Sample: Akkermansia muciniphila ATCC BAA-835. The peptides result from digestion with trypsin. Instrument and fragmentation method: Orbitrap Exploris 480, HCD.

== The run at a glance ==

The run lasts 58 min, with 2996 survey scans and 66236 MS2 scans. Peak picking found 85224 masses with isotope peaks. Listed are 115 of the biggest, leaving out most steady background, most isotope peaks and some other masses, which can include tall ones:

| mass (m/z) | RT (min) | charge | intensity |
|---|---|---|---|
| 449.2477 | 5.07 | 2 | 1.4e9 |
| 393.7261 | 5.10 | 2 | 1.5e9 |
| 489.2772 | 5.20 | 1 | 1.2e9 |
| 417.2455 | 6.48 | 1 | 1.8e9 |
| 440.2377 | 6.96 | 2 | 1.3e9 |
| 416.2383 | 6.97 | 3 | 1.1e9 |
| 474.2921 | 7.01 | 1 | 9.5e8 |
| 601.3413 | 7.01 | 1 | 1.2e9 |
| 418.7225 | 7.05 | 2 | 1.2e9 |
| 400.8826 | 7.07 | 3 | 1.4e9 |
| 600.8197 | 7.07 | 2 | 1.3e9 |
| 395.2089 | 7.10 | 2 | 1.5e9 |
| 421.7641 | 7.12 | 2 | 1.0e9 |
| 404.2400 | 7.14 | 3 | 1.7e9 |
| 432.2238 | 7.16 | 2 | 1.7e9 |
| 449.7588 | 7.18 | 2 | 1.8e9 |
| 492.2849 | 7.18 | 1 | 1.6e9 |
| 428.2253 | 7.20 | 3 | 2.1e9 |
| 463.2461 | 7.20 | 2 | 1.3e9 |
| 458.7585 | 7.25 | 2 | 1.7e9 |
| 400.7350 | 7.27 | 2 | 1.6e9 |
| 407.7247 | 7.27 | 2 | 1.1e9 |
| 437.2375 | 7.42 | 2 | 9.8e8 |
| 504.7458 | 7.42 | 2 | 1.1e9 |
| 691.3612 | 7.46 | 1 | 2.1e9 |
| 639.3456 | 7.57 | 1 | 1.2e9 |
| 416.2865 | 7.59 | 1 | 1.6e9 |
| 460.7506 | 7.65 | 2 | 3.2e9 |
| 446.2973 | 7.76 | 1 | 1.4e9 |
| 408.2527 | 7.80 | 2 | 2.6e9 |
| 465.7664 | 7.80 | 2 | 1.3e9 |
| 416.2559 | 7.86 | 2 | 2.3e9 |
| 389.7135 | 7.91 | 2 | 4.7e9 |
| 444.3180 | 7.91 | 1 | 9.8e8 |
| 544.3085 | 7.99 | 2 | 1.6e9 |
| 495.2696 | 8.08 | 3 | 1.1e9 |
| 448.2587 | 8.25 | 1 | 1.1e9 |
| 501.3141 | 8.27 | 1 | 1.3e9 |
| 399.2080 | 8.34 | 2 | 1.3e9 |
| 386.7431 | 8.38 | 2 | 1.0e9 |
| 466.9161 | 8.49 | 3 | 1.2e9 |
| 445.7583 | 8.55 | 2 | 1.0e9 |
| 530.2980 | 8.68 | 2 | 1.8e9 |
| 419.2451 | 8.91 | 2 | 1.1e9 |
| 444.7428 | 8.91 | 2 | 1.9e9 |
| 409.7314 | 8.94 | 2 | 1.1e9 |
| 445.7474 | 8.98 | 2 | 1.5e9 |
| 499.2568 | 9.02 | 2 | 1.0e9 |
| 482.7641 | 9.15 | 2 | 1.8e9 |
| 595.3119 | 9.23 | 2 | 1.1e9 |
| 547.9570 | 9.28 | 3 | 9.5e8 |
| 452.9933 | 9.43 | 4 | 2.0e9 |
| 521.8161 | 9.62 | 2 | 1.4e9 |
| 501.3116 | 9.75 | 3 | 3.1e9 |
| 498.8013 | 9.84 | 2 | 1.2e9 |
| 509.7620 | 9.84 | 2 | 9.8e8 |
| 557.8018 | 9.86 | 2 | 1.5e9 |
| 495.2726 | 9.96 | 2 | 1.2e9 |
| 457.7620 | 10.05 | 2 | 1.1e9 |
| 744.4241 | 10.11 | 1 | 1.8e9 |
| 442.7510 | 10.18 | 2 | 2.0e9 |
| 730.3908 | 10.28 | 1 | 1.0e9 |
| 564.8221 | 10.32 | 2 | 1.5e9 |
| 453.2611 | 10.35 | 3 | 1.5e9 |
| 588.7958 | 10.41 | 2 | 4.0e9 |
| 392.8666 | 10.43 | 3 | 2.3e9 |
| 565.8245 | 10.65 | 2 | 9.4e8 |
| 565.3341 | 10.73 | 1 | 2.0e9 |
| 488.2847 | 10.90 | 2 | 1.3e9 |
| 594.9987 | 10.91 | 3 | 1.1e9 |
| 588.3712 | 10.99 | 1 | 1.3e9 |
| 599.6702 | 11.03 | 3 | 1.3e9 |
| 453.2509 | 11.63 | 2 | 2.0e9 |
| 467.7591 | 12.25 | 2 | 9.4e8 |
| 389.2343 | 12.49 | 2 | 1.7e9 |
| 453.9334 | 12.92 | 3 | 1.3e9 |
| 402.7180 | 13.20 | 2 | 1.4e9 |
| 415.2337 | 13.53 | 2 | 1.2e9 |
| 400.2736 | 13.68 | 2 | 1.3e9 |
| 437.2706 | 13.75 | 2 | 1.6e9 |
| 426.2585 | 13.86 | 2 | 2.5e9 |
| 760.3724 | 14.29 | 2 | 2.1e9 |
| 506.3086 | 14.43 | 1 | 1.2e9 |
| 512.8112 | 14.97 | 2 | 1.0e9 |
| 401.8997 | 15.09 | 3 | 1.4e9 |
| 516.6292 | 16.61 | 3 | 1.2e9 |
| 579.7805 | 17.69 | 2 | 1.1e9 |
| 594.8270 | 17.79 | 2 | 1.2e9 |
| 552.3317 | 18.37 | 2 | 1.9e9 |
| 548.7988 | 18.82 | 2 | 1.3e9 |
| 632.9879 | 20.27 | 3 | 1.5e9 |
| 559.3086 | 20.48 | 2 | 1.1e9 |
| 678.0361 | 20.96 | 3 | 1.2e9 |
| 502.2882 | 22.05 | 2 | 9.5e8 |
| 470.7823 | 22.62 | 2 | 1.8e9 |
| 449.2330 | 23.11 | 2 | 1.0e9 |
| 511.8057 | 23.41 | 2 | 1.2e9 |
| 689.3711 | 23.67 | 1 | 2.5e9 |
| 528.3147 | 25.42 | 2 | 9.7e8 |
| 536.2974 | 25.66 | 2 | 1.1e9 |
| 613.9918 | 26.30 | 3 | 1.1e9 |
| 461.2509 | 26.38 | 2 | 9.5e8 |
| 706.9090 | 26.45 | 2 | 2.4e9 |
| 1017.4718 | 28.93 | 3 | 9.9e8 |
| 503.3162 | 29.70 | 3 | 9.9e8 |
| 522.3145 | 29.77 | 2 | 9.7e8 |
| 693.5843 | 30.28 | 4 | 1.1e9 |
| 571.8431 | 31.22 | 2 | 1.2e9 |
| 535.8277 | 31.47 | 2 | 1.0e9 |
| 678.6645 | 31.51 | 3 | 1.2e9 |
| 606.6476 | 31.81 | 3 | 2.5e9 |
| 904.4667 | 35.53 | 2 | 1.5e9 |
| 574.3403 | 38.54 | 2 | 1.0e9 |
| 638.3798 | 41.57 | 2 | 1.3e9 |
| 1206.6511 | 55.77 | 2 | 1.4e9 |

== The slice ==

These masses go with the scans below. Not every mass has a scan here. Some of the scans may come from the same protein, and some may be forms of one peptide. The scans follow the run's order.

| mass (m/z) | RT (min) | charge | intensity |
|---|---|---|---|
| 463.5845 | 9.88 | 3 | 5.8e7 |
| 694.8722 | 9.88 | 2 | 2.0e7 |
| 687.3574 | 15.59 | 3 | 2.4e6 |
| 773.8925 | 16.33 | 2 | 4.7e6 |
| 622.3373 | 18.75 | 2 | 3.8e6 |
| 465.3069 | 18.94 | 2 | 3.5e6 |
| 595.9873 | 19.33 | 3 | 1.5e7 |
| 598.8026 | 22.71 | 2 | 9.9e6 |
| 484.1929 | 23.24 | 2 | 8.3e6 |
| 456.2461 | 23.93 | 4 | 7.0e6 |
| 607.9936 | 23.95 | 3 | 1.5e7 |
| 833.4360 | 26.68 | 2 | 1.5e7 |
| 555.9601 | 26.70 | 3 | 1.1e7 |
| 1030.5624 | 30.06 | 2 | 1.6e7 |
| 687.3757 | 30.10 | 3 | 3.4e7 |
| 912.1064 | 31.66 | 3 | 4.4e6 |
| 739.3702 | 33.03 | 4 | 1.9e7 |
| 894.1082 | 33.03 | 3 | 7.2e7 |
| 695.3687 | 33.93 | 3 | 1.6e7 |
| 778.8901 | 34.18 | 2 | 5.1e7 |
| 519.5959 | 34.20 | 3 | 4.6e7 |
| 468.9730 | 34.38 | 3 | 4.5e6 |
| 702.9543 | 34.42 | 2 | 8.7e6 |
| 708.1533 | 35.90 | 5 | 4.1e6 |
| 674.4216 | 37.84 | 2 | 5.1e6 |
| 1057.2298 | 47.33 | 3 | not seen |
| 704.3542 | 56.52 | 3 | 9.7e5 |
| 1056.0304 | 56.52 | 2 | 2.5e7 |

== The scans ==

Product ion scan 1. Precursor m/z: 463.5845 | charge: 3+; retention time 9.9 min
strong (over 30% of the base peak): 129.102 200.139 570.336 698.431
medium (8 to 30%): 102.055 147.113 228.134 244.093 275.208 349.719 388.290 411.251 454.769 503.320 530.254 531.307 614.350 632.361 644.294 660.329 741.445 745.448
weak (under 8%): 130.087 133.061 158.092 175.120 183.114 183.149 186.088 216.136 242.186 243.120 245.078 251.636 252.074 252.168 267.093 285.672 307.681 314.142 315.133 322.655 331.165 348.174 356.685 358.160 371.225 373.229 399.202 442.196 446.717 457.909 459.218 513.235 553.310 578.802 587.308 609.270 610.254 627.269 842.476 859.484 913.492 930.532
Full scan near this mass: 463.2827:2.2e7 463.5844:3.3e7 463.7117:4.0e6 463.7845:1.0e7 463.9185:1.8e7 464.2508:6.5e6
Matched peaks:
129.10	y_1-H2O
632.36	y_5
503.32	y_4
644.29	b_6
745.45	y_6
275.21	y_2
530.25	b_5
614.35	y_5-H2O
388.29	y_3
102.06	E immonium
147.11	y_1
459.22	b_4
627.27	b_6-NH3
457.91	precursor-NH3^3
859.48	y_7
216.14	b_2
252.17	y_4^2
314.14	b_6-NH3^2
587.31	y_10^2
358.16	internal-LED
913.49	y_8-NH3
930.53	y_8
842.48	y_7-NH3
578.80	y_10-NH3^2
373.23	y_6^2
513.24	b_5-NH3
322.66	b_6^2
130.09	y_1-NH3
442.20	b_4-NH3
307.68	y_5-H2O^2
331.17	b_3
Proposed peptide: SKDQANLEDIKK
How sure: 99%
Alternatives: n/a
Protein: Non-specific serine/threonine protein kinase (Amuc_1769, B2UMN1)

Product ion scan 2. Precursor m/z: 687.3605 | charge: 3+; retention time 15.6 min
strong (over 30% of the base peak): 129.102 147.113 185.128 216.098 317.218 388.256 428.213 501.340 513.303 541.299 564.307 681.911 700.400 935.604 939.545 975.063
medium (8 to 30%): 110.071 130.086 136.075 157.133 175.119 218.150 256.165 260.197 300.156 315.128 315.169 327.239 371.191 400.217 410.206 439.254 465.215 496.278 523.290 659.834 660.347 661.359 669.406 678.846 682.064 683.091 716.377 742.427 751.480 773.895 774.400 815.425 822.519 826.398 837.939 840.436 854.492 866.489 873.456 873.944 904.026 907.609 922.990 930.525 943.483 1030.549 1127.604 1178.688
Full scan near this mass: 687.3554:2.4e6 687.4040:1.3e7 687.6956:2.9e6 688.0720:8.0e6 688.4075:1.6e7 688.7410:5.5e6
Matched peaks:
129.10	y_1-H2O
147.11	y_1
216.10	b_2
873.46	y_15^2
922.99	y_16^2
716.38	y_12^2
774.40	y_13^2 M+1
659.83	y_11^2
773.90	y_13^2
840.44	b_15^2
130.09	y_1-NH3
136.08	Y immonium
837.94	y_14^2
218.15	y_2
315.17	b_3
Proposed peptide: SQVAKDLPPRTEEEVYAK
How sure: 90%
Alternatives: n/a
Protein: Non-specific serine/threonine protein kinase (Amuc_1769, B2UMN1)
Probably co-isolated: LAAVTRPLLPSKDPAQEKK (3+, m/z 688.07): b_2 185.13, b_3 256.17, y_6 700.40, y_7 815.43, b_8 822.52, b_9 935.60, y_9 1030.55, y_10 1127.60

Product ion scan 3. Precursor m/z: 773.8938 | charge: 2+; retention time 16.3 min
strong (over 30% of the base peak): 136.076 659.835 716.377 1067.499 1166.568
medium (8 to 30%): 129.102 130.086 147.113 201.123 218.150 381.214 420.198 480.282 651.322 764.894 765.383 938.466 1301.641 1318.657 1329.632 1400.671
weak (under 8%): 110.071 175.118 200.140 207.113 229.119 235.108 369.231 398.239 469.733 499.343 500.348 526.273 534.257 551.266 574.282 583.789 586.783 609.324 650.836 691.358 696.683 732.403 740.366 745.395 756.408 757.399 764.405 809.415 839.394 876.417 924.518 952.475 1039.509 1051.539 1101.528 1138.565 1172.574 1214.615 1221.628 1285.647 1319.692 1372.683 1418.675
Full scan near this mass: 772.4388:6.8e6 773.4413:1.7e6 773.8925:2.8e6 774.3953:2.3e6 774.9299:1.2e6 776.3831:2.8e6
Relative to scan 2, the neutral mass is about 513.29 Da lighter. The peaks in common include that scan's y_1, y_2, y_11^2 and y_12^2. Moved by the same mass, divided by the ion's charge: scan 2's b_15^2 to 583.79 (b_10^2 here).
Matched peaks:
716.38	y_12^2
659.84	y_11^2
1166.57	b_10
1067.50	b_9
136.08	Y immonium
147.11	y_1
129.10	y_1-H2O
218.15	y_2
381.21	y_3
1329.63	b_11
1400.67	b_12
201.12	a_2
651.32	y_11-NH3^2
1301.64	y_11-NH3
765.38	precursor-NH3^2
938.47	b_8
1318.66	y_11
480.28	y_4
130.09	y_1-NH3
534.26	b_9^2
1372.68	a_12
207.11	internal-YA-CO
469.73	b_8^2
583.79	b_10^2
609.32	y_5
229.12	b_2
200.14	y_2-H2O
235.11	internal-YA
809.42	b_7
1039.51	a_9
650.84	y_11-H2O^2
Proposed peptide: DLPPRTEEEVYAK
How sure: 99%
Alternatives: n/a
Protein: Non-specific serine/threonine protein kinase (Amuc_1769, B2UMN1)

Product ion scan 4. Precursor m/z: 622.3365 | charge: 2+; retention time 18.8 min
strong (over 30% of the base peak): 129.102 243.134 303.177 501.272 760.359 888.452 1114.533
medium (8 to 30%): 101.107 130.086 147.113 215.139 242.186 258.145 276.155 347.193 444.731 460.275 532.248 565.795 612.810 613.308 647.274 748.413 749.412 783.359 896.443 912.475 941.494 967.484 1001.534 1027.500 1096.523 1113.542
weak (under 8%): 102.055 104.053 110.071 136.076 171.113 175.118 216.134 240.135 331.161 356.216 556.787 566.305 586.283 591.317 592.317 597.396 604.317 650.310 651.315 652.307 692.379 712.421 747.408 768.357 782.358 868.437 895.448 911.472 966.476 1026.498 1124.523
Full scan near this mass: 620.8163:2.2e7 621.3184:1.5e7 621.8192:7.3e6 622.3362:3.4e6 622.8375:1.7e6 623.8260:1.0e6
Matched peaks:
760.36	y_6
303.18	y_2
243.13	b_2
888.45	y_7
501.27	y_8^2
647.27	y_5
444.73	y_7^2
1001.53	y_8
215.14	a_2
532.25	y_4
242.19	internal-IK
941.49	b_8
101.11	K immonium
565.80	y_9^2
556.79	y_9-H2O^2
175.12	y_1
102.06	E immonium
597.40	b_5
356.22	b_3
712.42	b_6
Proposed peptide: LEIKLDNDQR
How sure: 99%
Alternatives: n/a
Protein: Non-specific serine/threonine protein kinase (Amuc_1769, B2UMN1)
Probably co-isolated: KSDYGVMLAEK (2+, m/z 620.82): y_1 147.11, b_2 216.13, y_2 276.16, b_3 331.16, y_3 347.19, y_4 460.28, y_5 591.32, b_6 650.31, y_7 747.41

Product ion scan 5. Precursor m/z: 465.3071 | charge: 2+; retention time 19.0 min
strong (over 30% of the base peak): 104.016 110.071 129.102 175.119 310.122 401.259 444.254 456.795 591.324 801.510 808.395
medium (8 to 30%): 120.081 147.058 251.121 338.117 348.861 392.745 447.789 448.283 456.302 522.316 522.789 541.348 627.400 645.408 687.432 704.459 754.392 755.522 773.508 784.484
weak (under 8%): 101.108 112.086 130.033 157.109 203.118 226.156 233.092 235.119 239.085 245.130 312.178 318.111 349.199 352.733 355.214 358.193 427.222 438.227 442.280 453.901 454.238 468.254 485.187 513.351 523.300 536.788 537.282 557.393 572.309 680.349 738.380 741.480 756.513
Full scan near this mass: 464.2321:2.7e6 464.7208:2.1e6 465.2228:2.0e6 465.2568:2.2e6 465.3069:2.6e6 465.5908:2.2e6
Matched peaks:
401.26	y_6^2
175.12	y_1
456.80	precursor-NH3^2
801.51	y_6
784.48	y_6-NH3
456.30	precursor-H2O^2
120.08	F immonium
704.46	y_5
687.43	y_5-NH3
392.75	y_6-NH3^2
627.40	internal-PFLLR
101.11	a_1
352.73	y_5^2
557.39	y_4
112.09	R-NH3 immonium
226.16	b_2
157.11	y_1-H2O
355.21	b_3-H2O
Proposed peptide: KPFLLRR
How sure: 95%
Alternatives: n/a
Protein: Non-specific serine/threonine protein kinase (Amuc_1769, B2UMN1)

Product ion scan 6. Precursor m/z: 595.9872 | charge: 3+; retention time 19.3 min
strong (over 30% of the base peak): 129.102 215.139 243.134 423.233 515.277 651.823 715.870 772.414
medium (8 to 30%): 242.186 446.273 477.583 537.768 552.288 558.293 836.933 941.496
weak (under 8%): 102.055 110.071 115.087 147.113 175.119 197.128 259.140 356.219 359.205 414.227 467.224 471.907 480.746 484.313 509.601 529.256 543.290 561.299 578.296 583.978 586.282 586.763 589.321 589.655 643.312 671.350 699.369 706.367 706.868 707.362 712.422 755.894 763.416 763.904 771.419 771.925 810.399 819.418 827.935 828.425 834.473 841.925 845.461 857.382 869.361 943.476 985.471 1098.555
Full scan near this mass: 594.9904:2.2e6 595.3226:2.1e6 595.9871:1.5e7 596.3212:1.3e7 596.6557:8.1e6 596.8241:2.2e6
Relative to scan 4, this peptide measures about 542.28 Da heavier. Recurring here: that scan's b_2, b_3, b_6, b_8 and y_1. Moved by the same mass, divided by the ion's charge: scan 4's y_2 to 845.46 (y_7 here), y_7^2 to 715.87 (y_12^2 here), y_8^2 to 772.41 (y_13^2 here), y_9^2 to 836.93 (y_14^2 here).
Matched peaks:
651.82	y_11^2
423.23	y_7^2
715.87	y_12^2
772.41	y_13^2
243.13	b_2
515.28	y_13^3
215.14	a_2
537.77	y_9^2
477.58	y_12^3
836.93	y_14^2
941.50	b_8
558.29	y_14^3
446.27	y_4
242.19	internal-IK
707.36	y_12-NH3^2
175.12	y_1
763.90	y_13-NH3^2
828.43	y_7-NH3
586.28	y_10-H2O^2
414.23	y_7-H2O^2
706.87	y_12-H2O^2
356.22	b_3
561.30	y_5
827.94	y_14-H2O^2
712.42	b_6
845.46	y_7
643.31	y_11-NH3^2
102.06	E immonium
480.75	y_8^2
484.31	b_4
586.76	y_10-NH3^2
706.37	b_12^2
755.89	b_13^2
259.14	y_2-NH3
529.26	y_9-NH3^2
543.29	y_5-H2O
359.21	y_6^2
Proposed peptide: LEIKLDNDQRDAVTR
How sure: 99%
Alternatives: n/a
Protein: Non-specific serine/threonine protein kinase (Amuc_1769, B2UMN1)

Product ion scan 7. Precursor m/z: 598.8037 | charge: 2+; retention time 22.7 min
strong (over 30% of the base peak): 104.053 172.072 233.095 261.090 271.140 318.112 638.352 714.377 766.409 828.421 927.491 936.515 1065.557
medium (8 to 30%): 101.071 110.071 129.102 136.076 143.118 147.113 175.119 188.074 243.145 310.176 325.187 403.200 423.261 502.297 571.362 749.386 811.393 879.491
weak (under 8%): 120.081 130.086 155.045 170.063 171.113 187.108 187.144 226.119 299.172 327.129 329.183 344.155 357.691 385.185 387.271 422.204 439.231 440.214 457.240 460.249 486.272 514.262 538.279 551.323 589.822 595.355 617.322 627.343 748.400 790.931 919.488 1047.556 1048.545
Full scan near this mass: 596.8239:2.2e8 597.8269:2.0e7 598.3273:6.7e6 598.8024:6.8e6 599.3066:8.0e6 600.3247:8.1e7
Matched peaks:
936.52	y_8
233.10	a_2
104.05	M immonium
261.09	b_2
766.41	y_6
318.11	b_3
638.35	y_5
1065.56	y_9
129.10	y_1-H2O
749.39	y_6-NH3
310.18	y_2
147.11	y_1
143.12	internal-GI-CO
423.26	y_3
136.08	Y immonium
879.49	y_7
101.07	Q immonium
344.16	internal-QSQ
748.40	y_6-H2O
551.32	y_4
457.24	internal-IQSQ
1047.56	y_9-H2O
299.17	internal-GIQ
130.09	y_1-NH3
329.18	internal-IQS
919.49	y_8-NH3
171.11	internal-GI
460.25	y_8-NH3^2
Proposed peptide: MEGIQSQLYK
How sure: 99%
Alternatives: n/a
Protein: Non-specific serine/threonine protein kinase (Amuc_1769, B2UMN1)

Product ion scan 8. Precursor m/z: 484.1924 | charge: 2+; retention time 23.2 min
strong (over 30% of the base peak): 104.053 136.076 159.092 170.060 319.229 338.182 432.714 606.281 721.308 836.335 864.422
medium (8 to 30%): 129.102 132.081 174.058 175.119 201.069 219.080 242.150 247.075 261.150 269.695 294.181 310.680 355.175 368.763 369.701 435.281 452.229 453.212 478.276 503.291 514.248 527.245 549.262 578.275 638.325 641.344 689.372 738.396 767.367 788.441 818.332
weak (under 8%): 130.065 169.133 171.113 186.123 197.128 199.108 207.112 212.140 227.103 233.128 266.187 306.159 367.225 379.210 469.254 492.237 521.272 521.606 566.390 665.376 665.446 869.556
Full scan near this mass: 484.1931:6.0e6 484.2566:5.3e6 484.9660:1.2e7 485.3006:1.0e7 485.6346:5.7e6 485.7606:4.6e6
Matched peaks:
836.34	y_7
721.31	y_6
104.05	M immonium
606.28	y_5
159.09	W immonium
175.12	y_1
219.08	a_2
247.08	b_2
818.33	y_7-H2O
549.26	y_4
306.16	y_2
492.24	y_3
Proposed peptide: MDDGGWMR
How sure: 99%
Alternatives: n/a
Protein: Non-specific serine/threonine protein kinase (Amuc_1769, B2UMN1)
Probably co-isolated: WGKPPVIGAYPEGKDYR (4+, m/z 484.01): y_2 338.18, y_3 453.21, b_4 469.25, y_5 638.33, b_6 665.38, y_6 767.37, y_7 864.42

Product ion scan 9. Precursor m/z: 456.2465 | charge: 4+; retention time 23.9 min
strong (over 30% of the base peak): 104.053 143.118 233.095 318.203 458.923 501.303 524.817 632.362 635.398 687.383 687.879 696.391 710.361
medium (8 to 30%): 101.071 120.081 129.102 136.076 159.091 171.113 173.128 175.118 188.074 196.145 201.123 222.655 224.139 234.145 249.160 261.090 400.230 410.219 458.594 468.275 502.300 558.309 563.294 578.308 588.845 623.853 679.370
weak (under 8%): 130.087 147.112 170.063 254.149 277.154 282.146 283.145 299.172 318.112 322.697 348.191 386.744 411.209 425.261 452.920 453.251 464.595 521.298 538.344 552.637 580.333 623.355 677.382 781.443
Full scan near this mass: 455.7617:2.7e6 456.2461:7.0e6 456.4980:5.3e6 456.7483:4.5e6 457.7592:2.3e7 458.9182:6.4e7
Matched peaks:
632.36	y_10^2
696.39	y_11^2
687.88	y_11-NH3^2
104.05	M immonium
143.12	internal-GI-CO
524.82	y_8^2
687.38	y_11-H2O^2
233.10	a_2
468.28	y_7^2
249.16	internal-LY-CO
588.85	y_9^2
136.08	Y immonium
261.09	b_2
101.07	Q immonium
175.12	y_1
222.66	y_3^2
623.85	y_10-NH3^2
171.11	internal-GI
521.30	y_13^3
318.11	b_3
386.74	y_6^2
580.33	y_9-NH3^2
781.44	y_13^2
464.60	y_11^3
277.15	internal-LY
623.36	y_10-H2O^2
299.17	internal-GIQ
322.70	y_5^2
Proposed peptide: MEGIQSQLYKAELRR
How sure: 99%
Alternatives: n/a
Protein: Non-specific serine/threonine protein kinase (Amuc_1769, B2UMN1)

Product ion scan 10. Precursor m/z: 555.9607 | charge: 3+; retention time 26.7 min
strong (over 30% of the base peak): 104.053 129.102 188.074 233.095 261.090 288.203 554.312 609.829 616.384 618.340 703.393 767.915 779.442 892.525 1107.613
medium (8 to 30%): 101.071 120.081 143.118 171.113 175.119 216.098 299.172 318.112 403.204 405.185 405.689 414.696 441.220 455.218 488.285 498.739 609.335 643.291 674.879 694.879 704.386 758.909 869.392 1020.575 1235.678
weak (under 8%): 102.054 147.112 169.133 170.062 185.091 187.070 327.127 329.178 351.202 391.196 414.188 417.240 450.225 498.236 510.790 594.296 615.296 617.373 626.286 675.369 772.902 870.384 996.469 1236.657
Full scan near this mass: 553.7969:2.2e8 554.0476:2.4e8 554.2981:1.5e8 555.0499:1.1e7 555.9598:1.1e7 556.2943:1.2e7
Relative to scan 9, this peptide measures about 156.10 Da lighter. Recurring here: that scan's b_2, b_3 and y_1. Shifted by that mass, divided by the ion's charge: that scan's y_9^2 to 510.79 (y_8^2 here), y_10^2 to 554.31 (y_9^2 here), y_11^2 to 618.34 (y_10^2 here), y_13^2 to 703.39 (y_12^2 here).
Matched peaks:
703.39	y_12^2
233.10	a_2
104.05	M immonium
779.44	y_6
1107.61	y_9
609.83	y_10-NH3^2
618.34	y_10^2
767.92	y_13^2
261.09	b_2
892.53	y_7
554.31	y_9^2
616.38	y_5
288.20	y_2
609.34	y_10-H2O^2
488.29	y_4
318.11	b_3
758.91	y_13-H2O^2
143.12	internal-GI-CO
101.07	Q immonium
1020.58	y_8
1235.68	y_10
674.88	y_11^2
175.12	y_1
694.88	y_12-NH3^2
299.17	internal-GIQ
171.11	internal-GI
216.10	internal-QS
417.24	y_3
102.05	E immonium
510.79	y_8^2
187.07	internal-EG
Proposed peptide: MEGIQSQLYKAELR
How sure: 99%
Alternatives: n/a
Protein: Non-specific serine/threonine protein kinase (Amuc_1769, B2UMN1)

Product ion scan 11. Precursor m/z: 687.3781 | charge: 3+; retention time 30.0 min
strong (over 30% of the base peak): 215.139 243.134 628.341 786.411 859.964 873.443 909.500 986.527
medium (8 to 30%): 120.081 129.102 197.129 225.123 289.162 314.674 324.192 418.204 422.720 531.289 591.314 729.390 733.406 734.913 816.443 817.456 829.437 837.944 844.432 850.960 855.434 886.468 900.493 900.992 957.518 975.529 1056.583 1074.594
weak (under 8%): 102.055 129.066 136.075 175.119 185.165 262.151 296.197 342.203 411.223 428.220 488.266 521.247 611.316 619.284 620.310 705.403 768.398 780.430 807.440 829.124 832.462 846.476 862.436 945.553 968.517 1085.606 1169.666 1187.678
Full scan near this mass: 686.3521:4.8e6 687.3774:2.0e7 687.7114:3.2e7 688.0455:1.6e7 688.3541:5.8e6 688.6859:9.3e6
Matched peaks:
909.50	y_16^2
215.14	a_2
628.34	y_5
859.96	y_15^2
873.44	y_8
243.13	b_2
986.53	y_9
786.41	y_7
314.67	y_5^2
900.99	y_16-NH3^2
816.44	y_14^2
1056.58	b_9-H2O
850.96	y_15-H2O^2
957.52	b_8-H2O
900.49	y_16-H2O^2
1074.59	b_9
289.16	y_2
844.43	b_7-H2O
855.43	y_8-H2O
734.91	y_13^2
324.19	b_3-H2O
422.72	b_7-H2O^2
531.29	y_4
225.12	b_2-H2O
729.39	y_6
418.20	y_3
975.53	b_8
521.25	internal-SYNR
175.12	y_1
968.52	y_9-H2O
1169.67	b_10-H2O
768.40	y_7-H2O
1187.68	b_10
611.32	y_5-NH3
862.44	b_7
807.44	y_14-H2O^2
411.22	b_4-H2O
488.27	b_8^2
136.08	Y immonium
342.20	b_3
102.06	a_1
428.22	y_8-H2O^2
Proposed peptide: EIVSYNRLVLSGTPIENR
How sure: 99%
Alternatives: n/a
Protein: Non-specific serine/threonine protein kinase (Amuc_1769, B2UMN1)

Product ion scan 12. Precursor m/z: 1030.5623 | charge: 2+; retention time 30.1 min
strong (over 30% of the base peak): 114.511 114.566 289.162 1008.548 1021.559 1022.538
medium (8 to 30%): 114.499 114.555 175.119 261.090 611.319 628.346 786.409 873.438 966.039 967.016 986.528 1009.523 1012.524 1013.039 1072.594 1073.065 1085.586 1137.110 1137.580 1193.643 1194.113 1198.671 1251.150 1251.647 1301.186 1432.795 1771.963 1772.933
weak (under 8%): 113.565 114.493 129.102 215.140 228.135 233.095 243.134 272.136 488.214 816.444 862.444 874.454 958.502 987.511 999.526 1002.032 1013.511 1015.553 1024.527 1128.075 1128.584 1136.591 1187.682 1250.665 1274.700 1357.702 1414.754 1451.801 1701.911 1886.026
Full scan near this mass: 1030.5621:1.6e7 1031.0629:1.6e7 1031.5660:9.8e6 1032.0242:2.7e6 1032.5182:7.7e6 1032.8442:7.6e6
Same neutral mass as scan 11, at another charge and at about the same time. Recurring here: scan 11's b_10, y_1, y_2, y_5, y_7, y_8, y_9 and y_14^2.
Matched peaks:
1021.56	precursor-H2O^2
289.16	y_2
966.04	y_17^2
175.12	y_1
1771.96	b_16
986.53	y_9
1432.80	b_13
873.44	y_8
628.35	y_5
1198.67	y_11
611.32	y_5-NH3
1085.59	y_10
786.41	y_7
1187.68	b_10
862.44	b_7
243.13	b_2
272.14	y_2-NH3
215.14	a_2
1414.75	b_13-H2O
816.44	y_14^2
1451.80	y_13-NH3
958.50	b_8-NH3
1274.70	b_11
1886.03	b_17
1701.91	y_15-NH3
Proposed peptide: EIVSYNRLVLSGTPIENR
How sure: 99%
Alternatives: n/a
Protein: Non-specific serine/threonine protein kinase (Amuc_1769, B2UMN1)

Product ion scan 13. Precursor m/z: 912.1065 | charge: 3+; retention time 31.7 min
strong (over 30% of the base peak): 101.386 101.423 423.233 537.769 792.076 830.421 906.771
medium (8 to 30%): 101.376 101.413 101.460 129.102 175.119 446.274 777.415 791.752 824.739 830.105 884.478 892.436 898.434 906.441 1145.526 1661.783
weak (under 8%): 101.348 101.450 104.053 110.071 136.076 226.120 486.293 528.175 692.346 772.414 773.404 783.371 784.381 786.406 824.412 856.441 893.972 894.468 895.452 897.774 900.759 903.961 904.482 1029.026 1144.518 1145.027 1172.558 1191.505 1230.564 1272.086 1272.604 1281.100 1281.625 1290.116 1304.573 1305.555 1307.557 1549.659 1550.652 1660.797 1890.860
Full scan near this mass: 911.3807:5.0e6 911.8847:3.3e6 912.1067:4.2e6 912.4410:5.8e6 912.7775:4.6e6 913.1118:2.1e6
Relative to scan 6, this peptide measures about 948.36 Da heavier. Recurring here: that scan's y_1, y_4, y_7^2, y_9^2 and y_13^2. Moved by the same mass: that scan's b_2 to 1191.51 (b_10 here), b_3 to 1304.57 (b_11 here), b_6 to 1660.80 (b_14 here).
Matched peaks:
906.77	precursor-NH3^3 M+1
423.23	y_7^2
537.77	y_9^2
906.44	precursor-NH3^3
446.27	y_4
175.12	y_1
884.48	y_15-H2O^2
772.41	y_13^2
1145.03	b_19^2
1660.80	b_14
1272.09	b_22-NH3^2
1191.51	b_10
1304.57	b_11
104.05	M immonium
Proposed peptide: MDDGGWMRLEIKLDNDQRDAVTR
How sure: 90%
Alternatives: n/a
Protein: Non-specific serine/threonine protein kinase (Amuc_1769, B2UMN1)

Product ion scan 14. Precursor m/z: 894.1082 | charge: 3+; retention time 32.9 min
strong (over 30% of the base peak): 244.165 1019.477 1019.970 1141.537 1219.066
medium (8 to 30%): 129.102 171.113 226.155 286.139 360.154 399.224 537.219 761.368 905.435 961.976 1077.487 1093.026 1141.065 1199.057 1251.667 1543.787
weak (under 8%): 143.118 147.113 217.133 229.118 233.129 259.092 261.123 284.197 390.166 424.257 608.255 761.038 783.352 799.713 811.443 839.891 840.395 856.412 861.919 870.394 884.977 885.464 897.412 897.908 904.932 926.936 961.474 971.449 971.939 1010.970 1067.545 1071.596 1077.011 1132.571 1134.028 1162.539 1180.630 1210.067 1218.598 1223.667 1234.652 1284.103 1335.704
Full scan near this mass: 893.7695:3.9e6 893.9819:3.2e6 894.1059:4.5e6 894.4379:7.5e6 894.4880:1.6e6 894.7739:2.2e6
Matched peaks:
244.17	y_2
1019.97	y_18^2 M+1
1141.54	y_20^2
1019.48	y_18^2
1219.07	b_22^2
761.37	b_14-NH3^2
399.22	b_4
171.11	b_2
226.16	y_2-H2O
1199.06	y_21^2
129.10	y_1-H2O
360.15	internal-DPF
286.14	internal-GLD
147.11	y_1
284.20	b_3
1010.97	y_18-NH3^2
229.12	internal-LD
1210.07	b_22-H2O^2
1284.10	y_23^2
143.12	a_2
Proposed peptide: LGLDPFDLSGETHRMHAMQ[+0.9840]LADPK
How sure: 85%
Alternatives: none of these, probability 15%
Protein: Non-specific serine/threonine protein kinase (Amuc_1769, B2UMN1)

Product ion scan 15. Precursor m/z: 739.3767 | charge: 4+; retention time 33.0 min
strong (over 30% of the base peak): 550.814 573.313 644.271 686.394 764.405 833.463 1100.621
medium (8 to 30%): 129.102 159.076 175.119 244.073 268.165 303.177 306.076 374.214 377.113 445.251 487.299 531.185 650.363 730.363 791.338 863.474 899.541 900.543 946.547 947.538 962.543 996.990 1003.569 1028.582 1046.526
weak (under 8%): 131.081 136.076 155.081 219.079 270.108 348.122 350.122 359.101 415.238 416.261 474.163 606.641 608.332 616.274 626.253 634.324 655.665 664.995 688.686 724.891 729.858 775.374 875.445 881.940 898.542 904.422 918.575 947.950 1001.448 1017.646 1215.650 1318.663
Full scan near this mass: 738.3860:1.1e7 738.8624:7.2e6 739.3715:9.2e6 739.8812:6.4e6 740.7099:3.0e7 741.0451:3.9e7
Matched peaks:
764.41	y_6
863.47	y_7
996.99	b_17^2
650.36	y_5
487.30	y_4
962.54	y_8
175.12	y_1
1046.53	b_18^2
136.08	Y immonium
881.94	b_15^2
1001.45	b_9
665.00	b_17^3
416.26	y_3
Proposed peptide: SKDQANLEDIKKNYDMVVVNYAQLR
How sure: 90%
Alternatives: n/a
Protein: Non-specific serine/threonine protein kinase (Amuc_1769, B2UMN1)
Probably co-isolated: ASCDPGLFLQAAQR (2+, m/z 738.86): b_2 159.08, y_2 303.18, y_3 374.21, b_4 377.11, y_4 445.25, b_5 474.16, b_6 531.19, y_5 573.31, b_7 644.27, y_6 686.39, b_8 791.34, y_7 833.46, b_9 904.42, y_8 946.55, y_9 1003.57, y_10 1100.62, y_11 1215.65, y_12 1318.66

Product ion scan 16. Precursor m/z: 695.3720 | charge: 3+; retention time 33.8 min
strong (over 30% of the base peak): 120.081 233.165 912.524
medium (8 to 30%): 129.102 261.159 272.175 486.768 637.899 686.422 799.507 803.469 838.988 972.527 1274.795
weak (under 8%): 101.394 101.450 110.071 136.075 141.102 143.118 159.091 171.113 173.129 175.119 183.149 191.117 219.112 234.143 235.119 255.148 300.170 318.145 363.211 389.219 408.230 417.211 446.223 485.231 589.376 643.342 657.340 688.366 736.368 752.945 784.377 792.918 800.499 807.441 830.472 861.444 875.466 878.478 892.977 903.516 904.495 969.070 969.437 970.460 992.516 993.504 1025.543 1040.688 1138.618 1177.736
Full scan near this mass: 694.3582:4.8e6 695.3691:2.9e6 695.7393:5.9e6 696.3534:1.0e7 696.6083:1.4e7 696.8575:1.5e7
Matched peaks:
129.10	y_1-H2O
272.18	a_2
159.09	W immonium
792.92	y_14^2
892.98	y_16^2
736.37	y_13^2
446.22	y_4
300.17	b_2
234.14	y_2
688.37	y_6
Proposed peptide: WLTVILDEGQQIKNPDSK
How sure: 90%
Alternatives: n/a
Protein: Non-specific serine/threonine protein kinase (Amuc_1769, B2UMN1)

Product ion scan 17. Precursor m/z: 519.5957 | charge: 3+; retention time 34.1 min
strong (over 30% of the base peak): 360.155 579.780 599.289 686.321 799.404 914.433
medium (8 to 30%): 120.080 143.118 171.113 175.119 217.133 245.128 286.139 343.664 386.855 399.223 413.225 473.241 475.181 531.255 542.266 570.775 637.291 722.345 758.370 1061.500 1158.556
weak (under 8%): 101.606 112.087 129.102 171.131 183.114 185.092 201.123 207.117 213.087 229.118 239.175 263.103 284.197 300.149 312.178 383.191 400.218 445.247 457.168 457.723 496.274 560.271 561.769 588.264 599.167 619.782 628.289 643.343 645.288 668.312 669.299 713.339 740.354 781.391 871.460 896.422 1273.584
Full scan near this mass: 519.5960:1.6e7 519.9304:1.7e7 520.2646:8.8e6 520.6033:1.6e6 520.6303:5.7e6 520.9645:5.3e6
Relative to scan 14, this peptide measures about 1123.54 Da lighter. The peaks in common include that scan's b_2, b_3 and b_4. Moved by the same mass, divided by the ion's charge: scan 14's y_20^2 to 579.78 (y_10^2 here), y_21^2 to 637.29 (y_11^2 here), y_23^2 to 722.35 (y_13^2 here).
Matched peaks:
579.78	y_10^2
686.32	y_6
914.43	y_8
599.29	y_5
360.16	internal-DPF
799.40	y_7
171.11	b_2
1061.50	y_9
217.13	internal-PF-CO
637.29	y_11^2
120.08	F immonium
399.22	b_4
758.37	b_7
1158.56	y_10
143.12	a_2
475.18	internal-DPFD
413.23	y_3
286.14	internal-GLD
343.66	y_6^2
175.12	y_1
570.78	y_10-H2O^2
531.26	y_9^2
245.13	internal-PF
722.35	y_13^2
473.24	internal-LDPF
542.27	y_4
185.09	internal-DP-CO
229.12	internal-LD
201.12	internal-LS
457.72	y_8^2
628.29	y_11-H2O^2
496.27	b_5
213.09	internal-DP
284.20	b_3
300.15	y_5^2
312.18	y_2
668.31	y_6-H2O
643.34	b_6
383.19	internal-GLDP
896.42	y_8-H2O
560.27	internal-PFDLS
669.30	y_6-NH3
263.10	internal-FD
1273.58	y_11
740.35	b_7-H2O
781.39	y_7-H2O
871.46	b_8
207.12	y_3^2
713.34	y_13-H2O^2
183.11	internal-LS-H2O
112.09	R-NH3 immonium
Proposed peptide: LGLDPFDLSGETHR
How sure: 99%
Alternatives: n/a
Protein: Non-specific serine/threonine protein kinase (Amuc_1769, B2UMN1)

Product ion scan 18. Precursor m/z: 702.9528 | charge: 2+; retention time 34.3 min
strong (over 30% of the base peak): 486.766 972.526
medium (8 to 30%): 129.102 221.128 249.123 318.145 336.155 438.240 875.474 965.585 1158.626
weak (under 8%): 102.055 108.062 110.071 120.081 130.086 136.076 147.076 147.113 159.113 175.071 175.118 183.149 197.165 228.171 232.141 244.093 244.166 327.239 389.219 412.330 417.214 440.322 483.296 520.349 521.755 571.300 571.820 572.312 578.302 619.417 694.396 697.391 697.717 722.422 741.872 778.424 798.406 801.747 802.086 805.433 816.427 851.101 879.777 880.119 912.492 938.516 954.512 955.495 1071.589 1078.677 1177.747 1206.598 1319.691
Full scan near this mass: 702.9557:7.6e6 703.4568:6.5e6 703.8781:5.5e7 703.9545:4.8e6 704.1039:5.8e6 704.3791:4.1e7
Matched peaks:
965.59	y_9
129.10	y_1-H2O
440.32	b_4
1177.75	y_11
412.33	a_4
327.24	b_3
1078.68	y_10
147.11	y_1
520.35	b_5-NH3
483.30	y_9^2
130.09	y_1-NH3
228.17	b_2
244.17	y_2
Proposed peptide: KVVIPPVLIVCPK
How sure: 90%
Alternatives: n/a
Protein: Non-specific serine/threonine protein kinase (Amuc_1769, B2UMN1)
Probably co-isolated: TFSVPPGFQSALR (2+, m/z 703.88): y_1 175.12, b_2 249.12, b_3 336.16, y_7 778.42, y_8 875.47, y_9 972.53, y_10 1071.59, y_11 1158.63

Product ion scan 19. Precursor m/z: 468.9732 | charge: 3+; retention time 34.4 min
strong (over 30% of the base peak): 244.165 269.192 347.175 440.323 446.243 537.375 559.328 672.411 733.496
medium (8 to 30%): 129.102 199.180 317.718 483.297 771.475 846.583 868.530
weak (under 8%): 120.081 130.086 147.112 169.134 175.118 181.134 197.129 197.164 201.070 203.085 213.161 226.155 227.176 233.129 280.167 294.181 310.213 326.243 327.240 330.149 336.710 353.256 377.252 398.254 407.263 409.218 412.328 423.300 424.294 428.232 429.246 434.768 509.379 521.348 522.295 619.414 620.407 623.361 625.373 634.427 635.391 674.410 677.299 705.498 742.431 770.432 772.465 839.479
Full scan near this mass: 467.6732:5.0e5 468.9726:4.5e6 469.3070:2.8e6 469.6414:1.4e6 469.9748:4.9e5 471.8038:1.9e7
Same neutral mass as scan 18, at another charge and at about the same time. The peaks in common include scan 18's b_3, b_4, y_1, y_2 and y_9^2.
Matched peaks:
440.32	b_4
537.38	b_5
672.41	y_6
244.17	y_2
733.50	b_7
446.24	y_4
559.33	y_5
269.19	b_5^2
347.18	y_3
199.18	internal-LI-CO
846.58	b_8
317.72	b_6^2
129.10	y_1-H2O
868.53	y_8
771.48	y_7
483.30	y_9^2
227.18	internal-LI
226.16	y_2-H2O
147.11	y_1
412.33	a_4
428.23	y_4-H2O
327.24	b_3
294.18	internal-PPV
705.50	a_7
407.26	internal-VIPP
203.09	internal-VC
310.21	b_3-NH3
423.30	b_4-NH3
326.24	internal-VLI
213.16	internal-VI
509.38	a_5
280.17	y_5^2
625.37	internal-PVLIVC
634.43	b_6
197.13	internal-PV
201.07	internal-CP
169.13	internal-PV-CO
434.77	y_8^2
336.71	y_6^2
130.09	y_1-NH3
619.41	internal-PPVLIV
330.15	y_3-NH3
Proposed peptide: KVVIPPVLIVCPK
How sure: 99%
Alternatives: n/a
Protein: Non-specific serine/threonine protein kinase (Amuc_1769, B2UMN1)

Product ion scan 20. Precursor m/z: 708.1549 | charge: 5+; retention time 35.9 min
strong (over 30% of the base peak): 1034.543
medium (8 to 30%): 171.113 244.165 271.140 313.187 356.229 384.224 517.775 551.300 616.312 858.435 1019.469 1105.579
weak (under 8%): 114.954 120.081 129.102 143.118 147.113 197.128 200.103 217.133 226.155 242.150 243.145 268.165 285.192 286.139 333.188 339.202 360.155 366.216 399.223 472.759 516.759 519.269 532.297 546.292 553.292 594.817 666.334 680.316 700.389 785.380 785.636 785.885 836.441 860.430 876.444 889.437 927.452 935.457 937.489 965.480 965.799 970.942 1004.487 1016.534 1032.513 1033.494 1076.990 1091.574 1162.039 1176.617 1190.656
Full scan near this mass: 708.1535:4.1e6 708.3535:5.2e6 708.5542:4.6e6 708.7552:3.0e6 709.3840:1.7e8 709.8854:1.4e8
Compared with scan 14, this peptide measures about 856.44 Da heavier. Shared peaks include that scan's b_2, b_4, y_1 and y_2.
Matched peaks:
244.17	y_2
551.30	y_10^2
858.44	y_8-H2O
171.11	b_2
129.10	y_1-H2O
399.22	b_4
226.16	y_2-H2O
876.44	y_8
143.12	a_2
120.08	F immonium
889.44	y_24^3
147.11	y_1
Proposed peptide: LGLDPFDLSGETHRMHAMQLADPKAAEVFDPK
How sure: 90%
Alternatives: n/a
Protein: Non-specific serine/threonine protein kinase (Amuc_1769, B2UMN1)
Probably co-isolated: RFILHYNFPPFSVGDTGR (3+, m/z 708.37): y_3 333.19, y_9 935.46, y_10 1032.51, b_8 1091.57

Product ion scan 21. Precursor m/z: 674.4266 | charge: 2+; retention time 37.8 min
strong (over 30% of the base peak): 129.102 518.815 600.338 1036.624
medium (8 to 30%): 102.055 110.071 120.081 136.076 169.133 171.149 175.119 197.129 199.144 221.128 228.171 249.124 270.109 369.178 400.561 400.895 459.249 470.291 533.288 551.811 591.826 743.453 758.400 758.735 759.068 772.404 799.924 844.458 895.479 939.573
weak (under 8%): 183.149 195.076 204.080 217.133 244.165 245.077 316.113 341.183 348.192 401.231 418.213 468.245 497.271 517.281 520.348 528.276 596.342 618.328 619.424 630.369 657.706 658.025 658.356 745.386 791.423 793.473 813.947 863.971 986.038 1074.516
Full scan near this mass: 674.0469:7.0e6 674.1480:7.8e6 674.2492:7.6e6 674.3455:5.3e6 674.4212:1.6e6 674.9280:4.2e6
Matched peaks:
518.82	y_9^2
129.10	y_1-H2O
1036.62	y_9
199.14	b_2
939.57	y_8
171.15	a_2
470.29	y_8^2
743.45	y_6
630.37	y_5
418.21	y_3
520.35	internal-PPVLI
517.28	y_4
244.17	y_2
Proposed peptide: VVIPPVLIVC[+71.0371]PK
How sure: 90%
Alternatives: n/a
Protein: Non-specific serine/threonine protein kinase (Amuc_1769, B2UMN1)

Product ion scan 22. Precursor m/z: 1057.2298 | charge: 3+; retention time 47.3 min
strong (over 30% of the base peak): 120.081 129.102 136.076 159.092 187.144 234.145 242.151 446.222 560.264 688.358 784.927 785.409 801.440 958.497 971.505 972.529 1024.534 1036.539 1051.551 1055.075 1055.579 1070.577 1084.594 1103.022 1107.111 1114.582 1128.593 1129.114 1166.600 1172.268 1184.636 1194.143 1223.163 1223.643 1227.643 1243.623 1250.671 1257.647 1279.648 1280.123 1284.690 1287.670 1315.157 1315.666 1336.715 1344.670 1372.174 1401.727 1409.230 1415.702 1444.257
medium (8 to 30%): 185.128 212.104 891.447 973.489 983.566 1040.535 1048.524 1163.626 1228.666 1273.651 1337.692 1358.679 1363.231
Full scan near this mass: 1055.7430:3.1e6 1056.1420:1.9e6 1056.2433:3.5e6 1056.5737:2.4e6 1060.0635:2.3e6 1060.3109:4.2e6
Relative to scan 16, the neutral mass is about 1085.57 Da heavier. Shared peaks include scan 16's y_2, y_4 and y_6.
Matched peaks:
129.10	y_1-H2O
1051.55	precursor-NH3^3
446.22	y_4
234.15	y_2
688.36	y_6
159.09	W immonium
560.26	y_5
1243.62	y_11
1114.58	y_10
801.44	y_7
1048.52	b_19-NH3^2
1040.54	y_9-NH3
Proposed peptide: VCGETLNQIKWLTVILDEGQQIKNPDSK
How sure: 90%
Alternatives: n/a
Protein: Non-specific serine/threonine protein kinase (Amuc_1769, B2UMN1)

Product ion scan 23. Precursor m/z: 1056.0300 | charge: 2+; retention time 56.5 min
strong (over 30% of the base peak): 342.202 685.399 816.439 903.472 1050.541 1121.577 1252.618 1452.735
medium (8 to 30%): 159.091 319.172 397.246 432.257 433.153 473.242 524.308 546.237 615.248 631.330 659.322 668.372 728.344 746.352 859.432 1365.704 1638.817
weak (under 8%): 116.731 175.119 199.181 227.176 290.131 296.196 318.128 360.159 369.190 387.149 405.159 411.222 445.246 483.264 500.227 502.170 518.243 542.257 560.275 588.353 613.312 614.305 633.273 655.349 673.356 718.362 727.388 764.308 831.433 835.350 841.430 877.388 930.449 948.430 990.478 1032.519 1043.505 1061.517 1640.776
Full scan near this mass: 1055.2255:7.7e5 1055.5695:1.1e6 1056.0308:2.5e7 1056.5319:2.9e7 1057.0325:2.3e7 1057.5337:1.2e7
Matched peaks:
1121.58	y_11
685.40	y_7
1050.54	y_10
1252.62	y_12
903.47	y_9
1452.74	y_14
342.20	b_3
816.44	y_8
1365.70	y_13
432.26	y_4
746.35	b_6
319.17	y_3
1638.82	y_15
659.32	b_5
433.15	internal-DMW
631.33	a_5
859.43	b_7
546.24	internal-LDMW
728.34	b_6-H2O
473.24	b_4
159.09	W immonium
668.37	y_7-NH3
199.18	a_2
841.43	b_7-H2O
318.13	internal-MW
227.18	b_2
445.25	a_4
518.24	internal-MWSL
1061.52	b_9
360.16	internal-LDM
175.12	y_1
990.48	b_8
718.36	y_14-NH3^2
405.16	internal-MWS
290.13	internal-MW-CO
387.15	internal-MWS-H2O
1043.51	b_9-H2O
Proposed peptide: LLDMWSLMAFSMPGVLGSR
How sure: 99%
Alternatives: n/a
Protein: Non-specific serine/threonine protein kinase (Amuc_1769, B2UMN1)

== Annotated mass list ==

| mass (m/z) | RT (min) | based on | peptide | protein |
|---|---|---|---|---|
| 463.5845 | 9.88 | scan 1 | SKDQANLEDIKK | Non-specific serine/threonine protein kinase (B2UMN1) |
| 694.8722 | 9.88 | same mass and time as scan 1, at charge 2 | SKDQANLEDIKK | Non-specific serine/threonine protein kinase (B2UMN1) |
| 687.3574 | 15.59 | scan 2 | SQVAKDLPPRTEEEVYAK | Non-specific serine/threonine protein kinase (B2UMN1) |
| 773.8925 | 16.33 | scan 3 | DLPPRTEEEVYAK | Non-specific serine/threonine protein kinase (B2UMN1) |
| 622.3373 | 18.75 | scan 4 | LEIKLDNDQR | Non-specific serine/threonine protein kinase (B2UMN1) |
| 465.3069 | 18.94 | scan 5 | KPFLLRR | Non-specific serine/threonine protein kinase (B2UMN1) |
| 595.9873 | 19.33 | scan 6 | LEIKLDNDQRDAVTR | Non-specific serine/threonine protein kinase (B2UMN1) |
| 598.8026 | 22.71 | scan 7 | MEGIQSQLYK | Non-specific serine/threonine protein kinase (B2UMN1) |
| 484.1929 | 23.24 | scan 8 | MDDGGWMR | Non-specific serine/threonine protein kinase (B2UMN1) |
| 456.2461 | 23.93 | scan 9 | MEGIQSQLYKAELRR | Non-specific serine/threonine protein kinase (B2UMN1) |
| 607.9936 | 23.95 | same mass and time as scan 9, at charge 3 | MEGIQSQLYKAELRR | Non-specific serine/threonine protein kinase (B2UMN1) |
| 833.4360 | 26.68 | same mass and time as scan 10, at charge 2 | MEGIQSQLYKAELR | Non-specific serine/threonine protein kinase (B2UMN1) |
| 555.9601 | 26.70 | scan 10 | MEGIQSQLYKAELR | Non-specific serine/threonine protein kinase (B2UMN1) |
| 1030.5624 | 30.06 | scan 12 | EIVSYNRLVLSGTPIENR | Non-specific serine/threonine protein kinase (B2UMN1) |
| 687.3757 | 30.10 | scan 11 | EIVSYNRLVLSGTPIENR | Non-specific serine/threonine protein kinase (B2UMN1) |
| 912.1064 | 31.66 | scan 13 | MDDGGWMRLEIKLDNDQRDAVTR | Non-specific serine/threonine protein kinase (B2UMN1) |
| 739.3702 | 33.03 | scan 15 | SKDQANLEDIKKNYDMVVVNYAQLR | Non-specific serine/threonine protein kinase (B2UMN1) |
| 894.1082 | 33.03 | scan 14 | LGLDPFDLSGETHRMHAMQ[+0.9840]LADPK | Non-specific serine/threonine protein kinase (B2UMN1) |
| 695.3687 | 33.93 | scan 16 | WLTVILDEGQQIKNPDSK | Non-specific serine/threonine protein kinase (B2UMN1) |
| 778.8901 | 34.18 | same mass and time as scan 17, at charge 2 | LGLDPFDLSGETHR | Non-specific serine/threonine protein kinase (B2UMN1) |
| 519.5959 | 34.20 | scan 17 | LGLDPFDLSGETHR | Non-specific serine/threonine protein kinase (B2UMN1) |
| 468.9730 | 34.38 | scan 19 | KVVIPPVLIVCPK | Non-specific serine/threonine protein kinase (B2UMN1) |
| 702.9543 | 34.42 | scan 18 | KVVIPPVLIVCPK | Non-specific serine/threonine protein kinase (B2UMN1) |
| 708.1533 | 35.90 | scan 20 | LGLDPFDLSGETHRMHAMQLADPKAAEVFDPK | Non-specific serine/threonine protein kinase (B2UMN1) |
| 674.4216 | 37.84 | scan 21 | VVIPPVLIVC[+71.0371]PK | Non-specific serine/threonine protein kinase (B2UMN1) |
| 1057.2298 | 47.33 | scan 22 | VCGETLNQIKWLTVILDEGQQIKNPDSK | Non-specific serine/threonine protein kinase (B2UMN1) |
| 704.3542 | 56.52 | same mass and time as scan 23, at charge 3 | LLDMWSLMAFSMPGVLGSR | Non-specific serine/threonine protein kinase (B2UMN1) |
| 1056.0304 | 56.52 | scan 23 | LLDMWSLMAFSMPGVLGSR | Non-specific serine/threonine protein kinase (B2UMN1) |

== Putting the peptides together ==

- Scans 1, 2, 3, 4, 5, 6, 7, 8, 9, 10, 11, 12, 13, 14, 15, 16, 17, 18, 19, 20, 21, 22 and 23: 21 peptides of Non-specific serine/threonine protein kinase (Amuc_1769, B2UMN1). These scans cover residues 618-672, 755-767, 791-843, 850-886, 910-916 and 919-951 of its 1171 residues.